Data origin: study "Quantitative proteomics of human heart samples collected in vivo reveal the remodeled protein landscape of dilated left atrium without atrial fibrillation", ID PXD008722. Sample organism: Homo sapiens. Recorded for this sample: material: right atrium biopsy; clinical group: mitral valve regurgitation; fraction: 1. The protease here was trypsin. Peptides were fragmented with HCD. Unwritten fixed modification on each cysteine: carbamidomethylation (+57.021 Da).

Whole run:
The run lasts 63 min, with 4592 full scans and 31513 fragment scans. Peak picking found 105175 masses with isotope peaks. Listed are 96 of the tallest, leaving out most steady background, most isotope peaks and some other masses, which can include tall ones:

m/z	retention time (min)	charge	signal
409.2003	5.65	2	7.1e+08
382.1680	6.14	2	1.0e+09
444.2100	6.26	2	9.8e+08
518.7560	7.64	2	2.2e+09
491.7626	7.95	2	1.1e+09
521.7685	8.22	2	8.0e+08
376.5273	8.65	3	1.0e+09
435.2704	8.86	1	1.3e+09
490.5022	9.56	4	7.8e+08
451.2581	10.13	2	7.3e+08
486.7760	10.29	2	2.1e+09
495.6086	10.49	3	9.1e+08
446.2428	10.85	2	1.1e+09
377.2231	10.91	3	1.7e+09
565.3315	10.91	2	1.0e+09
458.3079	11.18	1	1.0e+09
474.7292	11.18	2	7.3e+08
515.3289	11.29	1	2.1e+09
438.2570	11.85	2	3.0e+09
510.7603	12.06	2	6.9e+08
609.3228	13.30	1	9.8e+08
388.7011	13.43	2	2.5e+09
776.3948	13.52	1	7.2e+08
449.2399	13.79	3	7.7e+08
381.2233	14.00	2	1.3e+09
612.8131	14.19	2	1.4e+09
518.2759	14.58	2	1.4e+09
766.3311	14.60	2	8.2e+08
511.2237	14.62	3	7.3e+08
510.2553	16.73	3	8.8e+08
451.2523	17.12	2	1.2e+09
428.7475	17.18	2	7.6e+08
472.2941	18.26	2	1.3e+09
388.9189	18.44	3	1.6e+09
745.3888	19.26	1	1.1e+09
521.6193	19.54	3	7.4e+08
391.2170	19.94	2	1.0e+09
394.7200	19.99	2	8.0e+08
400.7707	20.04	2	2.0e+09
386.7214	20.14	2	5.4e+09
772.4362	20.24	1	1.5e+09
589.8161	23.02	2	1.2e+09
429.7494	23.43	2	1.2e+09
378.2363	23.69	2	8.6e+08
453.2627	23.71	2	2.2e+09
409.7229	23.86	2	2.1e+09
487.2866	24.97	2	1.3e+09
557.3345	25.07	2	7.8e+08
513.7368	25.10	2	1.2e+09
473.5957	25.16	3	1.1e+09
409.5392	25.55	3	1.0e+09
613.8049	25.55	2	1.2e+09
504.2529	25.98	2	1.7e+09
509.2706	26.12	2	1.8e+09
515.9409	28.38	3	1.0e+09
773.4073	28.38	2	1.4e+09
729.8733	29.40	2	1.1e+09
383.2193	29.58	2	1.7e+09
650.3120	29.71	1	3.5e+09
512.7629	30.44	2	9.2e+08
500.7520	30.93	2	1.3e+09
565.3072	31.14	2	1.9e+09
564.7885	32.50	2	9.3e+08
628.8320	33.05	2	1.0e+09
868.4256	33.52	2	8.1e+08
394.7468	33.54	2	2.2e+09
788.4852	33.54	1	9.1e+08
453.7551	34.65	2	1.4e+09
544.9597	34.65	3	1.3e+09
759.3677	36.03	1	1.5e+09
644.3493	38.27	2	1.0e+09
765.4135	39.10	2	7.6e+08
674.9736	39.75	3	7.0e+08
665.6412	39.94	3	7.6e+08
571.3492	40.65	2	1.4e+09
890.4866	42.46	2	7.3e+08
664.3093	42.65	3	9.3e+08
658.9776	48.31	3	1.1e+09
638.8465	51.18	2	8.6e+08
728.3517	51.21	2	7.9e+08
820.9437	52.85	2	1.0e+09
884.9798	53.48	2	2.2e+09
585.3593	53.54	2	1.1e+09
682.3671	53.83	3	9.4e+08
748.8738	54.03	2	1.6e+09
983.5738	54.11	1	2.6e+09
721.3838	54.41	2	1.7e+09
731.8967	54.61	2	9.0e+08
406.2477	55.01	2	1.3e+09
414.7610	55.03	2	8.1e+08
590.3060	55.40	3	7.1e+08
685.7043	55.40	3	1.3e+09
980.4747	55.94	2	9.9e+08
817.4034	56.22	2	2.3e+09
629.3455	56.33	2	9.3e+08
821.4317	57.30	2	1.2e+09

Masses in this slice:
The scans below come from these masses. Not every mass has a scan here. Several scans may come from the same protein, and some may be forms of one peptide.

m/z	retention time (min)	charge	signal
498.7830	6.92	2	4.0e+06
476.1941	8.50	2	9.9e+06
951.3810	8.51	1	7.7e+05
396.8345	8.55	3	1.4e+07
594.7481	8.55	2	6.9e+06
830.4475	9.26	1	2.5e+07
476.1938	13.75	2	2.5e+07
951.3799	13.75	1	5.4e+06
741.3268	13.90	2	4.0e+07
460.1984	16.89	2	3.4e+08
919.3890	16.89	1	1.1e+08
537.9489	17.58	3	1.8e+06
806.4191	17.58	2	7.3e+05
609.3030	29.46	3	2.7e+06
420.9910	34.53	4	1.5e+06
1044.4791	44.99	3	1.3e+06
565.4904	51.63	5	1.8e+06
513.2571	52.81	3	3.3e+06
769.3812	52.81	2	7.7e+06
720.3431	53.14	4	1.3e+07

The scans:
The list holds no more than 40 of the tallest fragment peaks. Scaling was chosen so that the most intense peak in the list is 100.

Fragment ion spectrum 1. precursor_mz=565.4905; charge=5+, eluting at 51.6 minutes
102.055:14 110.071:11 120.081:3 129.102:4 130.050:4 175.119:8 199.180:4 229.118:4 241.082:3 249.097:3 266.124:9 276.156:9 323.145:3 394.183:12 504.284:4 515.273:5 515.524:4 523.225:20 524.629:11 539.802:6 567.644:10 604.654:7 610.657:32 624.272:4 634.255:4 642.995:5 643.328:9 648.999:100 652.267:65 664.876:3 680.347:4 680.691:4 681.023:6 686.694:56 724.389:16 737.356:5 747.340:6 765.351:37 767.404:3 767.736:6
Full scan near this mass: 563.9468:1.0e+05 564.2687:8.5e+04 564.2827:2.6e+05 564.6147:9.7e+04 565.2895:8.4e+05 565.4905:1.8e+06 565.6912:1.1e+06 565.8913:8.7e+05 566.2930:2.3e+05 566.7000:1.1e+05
Call: HQGAEELLDEESRIHATLLEYGRR isolated at M+1, confident
Protein: Coiled-coil domain-containing protein 93 (CCDC93, Q567U6)
Fragment annotation:
mz,ion
102.06,immonium E
110.07,immonium H
175.12,y1
229.12,LD internal
249.10,b2-NH3
266.12,b2
276.16,y4^2
323.15,b3
394.18,b4
504.28,y8^2
523.23,b5
524.63,y13^3
539.80,y9^2
567.64,y14^3
610.66,y15^3
624.27,a6
634.26,b6-H2O
649.00,y16^3
652.27,b6
664.88,y11^2
680.35,y5
686.69,y17^3
724.39,y18^3
737.36,a7
747.34,b7-H2O
765.35,b7
767.40,y19^3
767.74,y19^3 isotope

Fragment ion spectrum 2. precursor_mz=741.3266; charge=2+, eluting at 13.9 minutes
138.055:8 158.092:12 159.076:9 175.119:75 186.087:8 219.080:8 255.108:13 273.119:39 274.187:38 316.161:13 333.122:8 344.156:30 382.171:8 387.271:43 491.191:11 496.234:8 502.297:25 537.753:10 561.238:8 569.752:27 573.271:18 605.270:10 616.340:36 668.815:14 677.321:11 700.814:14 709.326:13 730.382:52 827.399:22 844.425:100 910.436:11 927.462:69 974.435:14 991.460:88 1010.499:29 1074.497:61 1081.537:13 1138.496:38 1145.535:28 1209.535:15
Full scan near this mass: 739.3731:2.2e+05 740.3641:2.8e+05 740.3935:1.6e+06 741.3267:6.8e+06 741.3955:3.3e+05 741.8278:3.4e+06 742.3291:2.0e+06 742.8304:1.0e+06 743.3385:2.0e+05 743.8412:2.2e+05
Call: ASNAM[Oxidation]M[Oxidation]NNNDLVR, confident
Protein: Tropomodulin-1 (TMOD1, P28289)
Fragment annotation:
mz,ion
158.09,y1-NH3
159.08,b2
175.12,y1
186.09,NA internal
219.08,AM[Oxidation] internal
255.11,b3-H2O
273.12,b3
274.19,y2
316.16,a4
333.12,NAM[Oxidation] internal
344.16,b4
387.27,y3
491.19,b5
496.23,y8^2
502.30,y4
537.75,y9-CH4SO^2
561.24,y9-NH3^2
569.75,y9^2
573.27,y10-CH4SO^2
605.27,y10^2
616.34,y5
709.33,prec-CH4SO^2
730.38,y6
827.40,y7-NH3
844.43,y7
927.46,y8-CH4SO
974.44,y8-NH3
991.46,y8
1074.50,y9-CH4SO
1138.50,y9
1145.54,y10-CH4SO
1209.54,y10

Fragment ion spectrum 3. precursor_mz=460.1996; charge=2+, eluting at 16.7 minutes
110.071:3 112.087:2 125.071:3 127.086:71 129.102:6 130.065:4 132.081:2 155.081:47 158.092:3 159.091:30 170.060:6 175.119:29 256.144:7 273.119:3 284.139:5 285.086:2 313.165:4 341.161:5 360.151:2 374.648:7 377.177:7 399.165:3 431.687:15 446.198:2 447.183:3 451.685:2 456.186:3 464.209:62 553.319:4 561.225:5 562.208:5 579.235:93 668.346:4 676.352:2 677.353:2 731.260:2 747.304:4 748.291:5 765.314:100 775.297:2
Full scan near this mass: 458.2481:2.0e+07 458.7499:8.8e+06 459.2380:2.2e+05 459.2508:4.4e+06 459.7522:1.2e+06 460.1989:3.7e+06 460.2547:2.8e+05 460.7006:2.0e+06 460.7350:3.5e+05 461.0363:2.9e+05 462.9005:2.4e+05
Call: GPWDSSDR, confident
Protein: Natriuretic peptides A (NPPA, P01160)
Fragment annotation:
mz,ion
112.09,immonium R-NH3
127.09,a2
155.08,b2
158.09,y1-NH3
159.09,immonium W
175.12,y1
256.14,PW-CO internal
273.12,y2-NH3
284.14,PW internal
313.17,a3
341.16,b3
360.15,y3-NH3
374.65,y6-NH3^2
377.18,y3
399.17,PWD internal
431.69,y7^2
446.20,y4-H2O
447.18,y4-NH3
451.69,prec-NH3^2
456.19,b4
464.21,y4
561.23,y5-H2O
562.21,y5-NH3
579.24,y5
747.30,y6-H2O
748.29,y6-NH3
765.31,y6

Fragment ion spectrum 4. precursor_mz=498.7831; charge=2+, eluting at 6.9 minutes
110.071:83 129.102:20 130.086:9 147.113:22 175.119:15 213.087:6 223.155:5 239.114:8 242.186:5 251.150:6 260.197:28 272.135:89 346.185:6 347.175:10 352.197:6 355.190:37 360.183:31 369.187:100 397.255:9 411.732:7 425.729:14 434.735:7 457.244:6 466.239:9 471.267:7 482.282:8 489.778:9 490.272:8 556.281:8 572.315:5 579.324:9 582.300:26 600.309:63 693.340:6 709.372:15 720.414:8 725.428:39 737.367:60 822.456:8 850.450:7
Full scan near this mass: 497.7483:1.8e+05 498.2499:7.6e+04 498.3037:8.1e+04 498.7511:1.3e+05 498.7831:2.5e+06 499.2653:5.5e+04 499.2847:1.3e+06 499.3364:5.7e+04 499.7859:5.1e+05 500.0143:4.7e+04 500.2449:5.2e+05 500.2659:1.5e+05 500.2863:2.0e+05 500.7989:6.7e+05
Call: RN[Deamidated]GAVTHIK, confident
Protein: Tyrosine-protein phosphatase non-receptor type 11 (PTPN11, Q06124)
Fragment annotation:
mz,ion
110.07,immonium H
129.10,y1-H2O
130.09,y1-NH3
147.11,y1
223.16,HI-CO internal
239.11,TH internal
242.19,y2-H2O
251.15,HI internal
260.20,y2
272.14,b2
352.20,THI internal
360.18,b7-H2O^2
369.19,b7^2
397.26,y3
425.73,b8^2
489.78,prec-H2O^2
490.27,prec-NH3^2
572.32,a6
582.30,b6-H2O
600.31,b6
709.37,a7
725.43,y7
737.37,b7
822.46,a8
850.45,b8

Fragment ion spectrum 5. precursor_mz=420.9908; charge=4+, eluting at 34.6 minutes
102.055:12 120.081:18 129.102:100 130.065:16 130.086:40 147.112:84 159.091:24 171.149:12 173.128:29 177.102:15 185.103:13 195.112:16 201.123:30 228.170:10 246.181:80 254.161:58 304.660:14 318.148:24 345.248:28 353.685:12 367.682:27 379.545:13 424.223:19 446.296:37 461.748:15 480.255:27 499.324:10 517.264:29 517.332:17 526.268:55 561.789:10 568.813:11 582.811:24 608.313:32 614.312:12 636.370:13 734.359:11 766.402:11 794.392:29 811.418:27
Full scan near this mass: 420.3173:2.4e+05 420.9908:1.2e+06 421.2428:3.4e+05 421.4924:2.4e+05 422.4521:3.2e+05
Call: unassigned

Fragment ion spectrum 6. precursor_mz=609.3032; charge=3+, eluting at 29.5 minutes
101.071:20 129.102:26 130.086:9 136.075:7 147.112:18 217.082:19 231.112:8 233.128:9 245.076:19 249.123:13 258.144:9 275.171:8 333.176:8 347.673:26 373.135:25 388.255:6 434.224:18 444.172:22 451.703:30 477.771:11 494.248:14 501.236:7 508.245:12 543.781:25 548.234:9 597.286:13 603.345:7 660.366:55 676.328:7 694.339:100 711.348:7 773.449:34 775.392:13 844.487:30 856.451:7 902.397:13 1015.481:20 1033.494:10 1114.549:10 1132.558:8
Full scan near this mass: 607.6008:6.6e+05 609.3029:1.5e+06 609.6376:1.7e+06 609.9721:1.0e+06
Call: EFKDREDLVPYTGEK, confident
Protein: Tropomodulin-1 (TMOD1, P28289)
Fragment annotation:
mz,ion
129.10,y1-H2O
130.09,y1-NH3
136.08,immonium Y
147.11,y1
217.08,ED-CO internal
245.08,ED internal
249.12,a2
258.14,y2-H2O
333.18,y3
347.67,y6^2
434.22,y4
451.70,b7-H2O^2
508.25,b8-H2O^2
548.23,PYTGE internal
597.29,y5
694.34,y6
711.35,y12^2
775.39,y13^2
902.40,b7-H2O
1015.48,b8-H2O
1033.49,b8
1114.55,b9-H2O
1132.56,b9

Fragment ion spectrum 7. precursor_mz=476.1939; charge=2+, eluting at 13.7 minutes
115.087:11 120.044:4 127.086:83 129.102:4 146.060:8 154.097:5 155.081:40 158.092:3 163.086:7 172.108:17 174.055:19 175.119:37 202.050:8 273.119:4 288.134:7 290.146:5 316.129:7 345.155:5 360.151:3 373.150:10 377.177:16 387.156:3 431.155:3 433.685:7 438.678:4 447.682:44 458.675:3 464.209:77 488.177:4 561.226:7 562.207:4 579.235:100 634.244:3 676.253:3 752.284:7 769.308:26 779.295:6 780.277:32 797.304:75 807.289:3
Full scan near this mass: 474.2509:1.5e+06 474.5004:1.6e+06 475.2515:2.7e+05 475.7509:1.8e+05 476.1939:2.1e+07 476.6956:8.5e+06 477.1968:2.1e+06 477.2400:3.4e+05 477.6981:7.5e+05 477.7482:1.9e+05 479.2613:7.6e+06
Compared with scan 3, the neutral mass is about 31.99 Da heavier. The peaks in common include scan 3's b2, y1, y3, y4 and y5. Moved by the same mass, divided by the ion's charge: that scan's b3 to 373.15, b4 to 488.18, y6 to 797.30, y7^2 to 447.68.
Call: GPW[Dioxidation]DSSDR, probable
Protein: Natriuretic peptides A (NPPA, P01160)
Fragment annotation:
mz,ion
127.09,a2
155.08,b2
158.09,y1-NH3
175.12,y1
273.12,y2-NH3
288.13,PW[Dioxidation]-CO internal
290.15,y2
316.13,PW[Dioxidation] internal
345.16,a3
360.15,y3-NH3
373.15,b3
377.18,y3
431.16,PW[Dioxidation]D internal
438.68,y7-H2O^2
447.68,y7^2
464.21,y4
488.18,b4
561.23,y5-H2O
562.21,y5-NH3
579.24,y5
779.30,y6-H2O
780.28,y6-NH3
797.30,y6

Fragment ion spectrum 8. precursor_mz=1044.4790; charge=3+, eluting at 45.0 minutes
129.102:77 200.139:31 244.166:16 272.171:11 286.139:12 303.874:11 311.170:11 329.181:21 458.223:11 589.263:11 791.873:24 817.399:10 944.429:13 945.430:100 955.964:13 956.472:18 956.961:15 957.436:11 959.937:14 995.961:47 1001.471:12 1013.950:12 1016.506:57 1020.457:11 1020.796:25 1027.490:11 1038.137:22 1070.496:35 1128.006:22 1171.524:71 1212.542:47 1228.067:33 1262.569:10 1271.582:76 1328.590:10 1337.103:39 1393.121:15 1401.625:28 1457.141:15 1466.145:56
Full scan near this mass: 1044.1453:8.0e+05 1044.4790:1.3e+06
Call: AKEEMSLSDLNSQDRVDHEEWEMVPR isolated at M+1, confident
Protein: Starch-binding domain-containing protein 1 (STBD1, O95210)
Fragment annotation:
mz,ion
200.14,b2
272.17,y2
311.17,b3-H2O
329.18,b3
458.22,b4
589.26,b5
791.87,y12^2
817.40,y6
959.94,b17^2
1013.95,y16^2
1020.46,y25^3
1020.80,y25^3 isotope
1038.14,prec-H2O^3
1070.50,y17^2
1128.01,y18^2
1171.52,y19^2
1212.54,y9
1228.07,y20^2
1262.57,y21-H2O^2
1271.58,y21^2
1328.59,y22-NH3^2
1337.10,y22^2
1393.12,y23-NH3^2
1401.63,y23^2
1457.14,y24-H2O^2
1466.15,y24^2

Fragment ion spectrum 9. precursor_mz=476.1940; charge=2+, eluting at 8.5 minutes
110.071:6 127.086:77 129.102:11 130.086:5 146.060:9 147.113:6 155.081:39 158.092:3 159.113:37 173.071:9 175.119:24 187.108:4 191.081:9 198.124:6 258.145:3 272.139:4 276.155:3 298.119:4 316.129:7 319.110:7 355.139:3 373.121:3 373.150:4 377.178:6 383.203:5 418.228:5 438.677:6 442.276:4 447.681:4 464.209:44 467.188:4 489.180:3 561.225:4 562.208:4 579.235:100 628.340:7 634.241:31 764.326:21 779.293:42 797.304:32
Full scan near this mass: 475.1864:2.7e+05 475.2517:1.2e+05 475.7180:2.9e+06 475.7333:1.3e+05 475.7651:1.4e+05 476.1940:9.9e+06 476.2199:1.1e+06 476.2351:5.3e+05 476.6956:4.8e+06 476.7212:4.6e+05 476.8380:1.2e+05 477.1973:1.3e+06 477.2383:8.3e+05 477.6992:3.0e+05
Same precursor as scan 7, but 5 min earlier. Shared peaks include that scan's b2, b3, y1, y3, y4, y5, y6 and y7^2.
Call: GPW[Dioxidation]DSSDR, probable
Protein: Natriuretic peptides A (NPPA, P01160)
Fragment annotation:
mz,ion
127.09,a2
155.08,b2
158.09,y1-NH3
175.12,y1
316.13,PW[Dioxidation] internal
355.14,b3-H2O
373.15,b3
377.18,y3
438.68,y7-H2O^2
447.68,y7^2
464.21,y4
467.19,prec-H2O^2
561.23,y5-H2O
562.21,y5-NH3
579.24,y5
779.29,y6-H2O
797.30,y6

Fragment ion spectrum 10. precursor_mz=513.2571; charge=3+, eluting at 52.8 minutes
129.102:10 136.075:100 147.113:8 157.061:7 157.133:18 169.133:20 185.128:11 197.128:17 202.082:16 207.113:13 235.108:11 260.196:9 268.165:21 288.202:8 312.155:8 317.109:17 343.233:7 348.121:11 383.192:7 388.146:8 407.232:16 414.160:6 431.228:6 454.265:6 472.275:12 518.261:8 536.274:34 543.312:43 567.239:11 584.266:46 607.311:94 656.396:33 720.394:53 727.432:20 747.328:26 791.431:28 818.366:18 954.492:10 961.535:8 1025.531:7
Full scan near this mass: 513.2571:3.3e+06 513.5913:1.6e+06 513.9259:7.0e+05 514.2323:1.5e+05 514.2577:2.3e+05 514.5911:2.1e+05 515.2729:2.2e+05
Call: SNDPVAYALAEM[Oxidation]LK, confident
Protein: Tropomodulin-1 (TMOD1, P28289)
Fragment annotation:
mz,ion
129.10,y1-H2O
136.08,immonium Y
147.11,y1
157.13,AL-CO internal
169.13,PV-CO internal
185.13,AL internal
197.13,PV internal
202.08,b2
207.11,AY-CO internal
235.11,AY internal
260.20,y2
268.17,PVA internal
312.16,DPV internal
317.11,b3
343.23,y3-CH4SO
348.12,AEM[Oxidation] internal
383.19,DPVA internal
407.23,y3
414.16,b4
431.23,PVAY internal
472.28,y4-CH4SO
518.26,y4-H2O
536.27,y4
543.31,y5-CH4SO
567.24,b6-NH3
584.27,b6
607.31,y5
656.40,y6-CH4SO
720.39,y6
727.43,y7-CH4SO
747.33,b7
791.43,y7
818.37,b8
954.49,y8
961.54,y9-CH4SO
1025.53,y9

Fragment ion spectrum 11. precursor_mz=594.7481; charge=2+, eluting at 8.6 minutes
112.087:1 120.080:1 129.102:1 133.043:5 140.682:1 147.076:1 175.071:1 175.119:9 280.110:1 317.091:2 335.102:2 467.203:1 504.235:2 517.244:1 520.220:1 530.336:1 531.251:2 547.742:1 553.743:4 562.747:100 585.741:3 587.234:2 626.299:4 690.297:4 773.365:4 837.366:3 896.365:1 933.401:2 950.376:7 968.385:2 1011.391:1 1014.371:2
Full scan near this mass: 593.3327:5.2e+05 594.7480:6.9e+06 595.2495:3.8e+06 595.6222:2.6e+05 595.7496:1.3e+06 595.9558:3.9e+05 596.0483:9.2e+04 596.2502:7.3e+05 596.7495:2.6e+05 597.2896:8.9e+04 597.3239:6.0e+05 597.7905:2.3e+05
Call: SSCFGGRM[Oxidation]DR, probable
Protein: Natriuretic peptides A (NPPA, P01160)
Fragment annotation:
mz,ion
112.09,immonium R-NH3
120.08,immonium F
133.04,immonium C(cam)
147.08,a2
175.07,b2
175.12,y1
317.09,b3-H2O
335.10,b3
562.75,prec-CH4SO^2
585.74,prec-H2O^2
690.30,y6-NH3
837.37,y7-NH3
950.38,b9-CH4SO
1014.37,b9

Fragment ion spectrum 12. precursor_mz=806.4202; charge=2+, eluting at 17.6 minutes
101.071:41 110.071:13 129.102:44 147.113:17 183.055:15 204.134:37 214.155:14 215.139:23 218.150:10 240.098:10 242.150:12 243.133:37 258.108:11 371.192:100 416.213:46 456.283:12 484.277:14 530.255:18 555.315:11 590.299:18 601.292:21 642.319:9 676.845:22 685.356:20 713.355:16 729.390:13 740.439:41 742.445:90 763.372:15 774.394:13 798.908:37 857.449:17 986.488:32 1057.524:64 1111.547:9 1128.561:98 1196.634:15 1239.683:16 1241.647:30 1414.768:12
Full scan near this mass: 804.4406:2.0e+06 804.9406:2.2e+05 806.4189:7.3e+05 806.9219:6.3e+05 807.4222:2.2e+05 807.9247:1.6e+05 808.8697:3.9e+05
Call: LEQIAAEQKANPDGK, confident
Protein: RNA-binding protein Raly (RALY, Q9UKM9)
Fragment annotation:
mz,ion
101.07,immonium Q
129.10,y1-H2O
147.11,y1
204.13,y2
214.16,QI-CO internal
215.14,a2
240.10,EQ-H2O internal
242.15,QI internal
243.13,b2
258.11,EQ internal
371.19,b3
416.21,y4
456.28,a4
484.28,b4
530.26,y5
555.32,b5
590.30,b11-NH3^2
601.29,y6
676.85,y13-NH3^2
685.36,y13^2
729.39,y7
857.45,y8
986.49,y9
1057.52,y10
1111.55,y11-NH3
1128.56,y11
1196.63,b11
1241.65,y12

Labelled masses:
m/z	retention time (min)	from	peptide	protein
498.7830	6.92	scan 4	RN[Deamidated]GAVTHIK	PTPN11
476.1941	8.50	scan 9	GPW[Dioxidation]DSSDR	NPPA
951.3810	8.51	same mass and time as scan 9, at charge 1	GPW[Dioxidation]DSSDR	NPPA
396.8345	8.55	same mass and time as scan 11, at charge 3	SSCFGGRM[Oxidation]DR	NPPA
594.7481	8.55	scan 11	SSCFGGRM[Oxidation]DR	NPPA
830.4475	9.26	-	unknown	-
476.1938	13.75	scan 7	GPW[Dioxidation]DSSDR	NPPA
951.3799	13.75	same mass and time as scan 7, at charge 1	GPW[Dioxidation]DSSDR	NPPA
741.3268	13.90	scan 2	ASNAM[Oxidation]M[Oxidation]NNNDLVR	TMOD1
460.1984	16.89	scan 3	GPWDSSDR	NPPA
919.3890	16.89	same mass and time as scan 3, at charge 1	GPWDSSDR	NPPA
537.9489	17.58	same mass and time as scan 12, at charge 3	LEQIAAEQKANPDGK	RALY
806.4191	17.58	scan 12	LEQIAAEQKANPDGK	RALY
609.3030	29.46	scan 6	EFKDREDLVPYTGEK	TMOD1
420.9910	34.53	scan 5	unknown	-
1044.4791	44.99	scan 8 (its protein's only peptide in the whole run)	AKEEMSLSDLNSQDRVDHEEWEMVPR isolated at M+1	STBD1 (rests on one peptide)
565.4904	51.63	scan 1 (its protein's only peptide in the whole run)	HQGAEELLDEESRIHATLLEYGRR isolated at M+1	CCDC93 (rests on one peptide)
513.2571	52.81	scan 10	SNDPVAYALAEM[Oxidation]LK	TMOD1
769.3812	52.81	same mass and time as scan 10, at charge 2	SNDPVAYALAEM[Oxidation]LK	TMOD1
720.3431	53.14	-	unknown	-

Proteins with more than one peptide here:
- Scans 2, 6 and 10: 3 peptides of Tropomodulin-1 (TMOD1, P28289). These scans cover residues 77-91, 236-249 and 328-340 of its 359 residues.
- Scans 3, 7, 9 and 11: 2 peptides of Natriuretic peptides A (NPPA, P01160). These scans cover residues 100-107 and 128-137 of its 151 residues.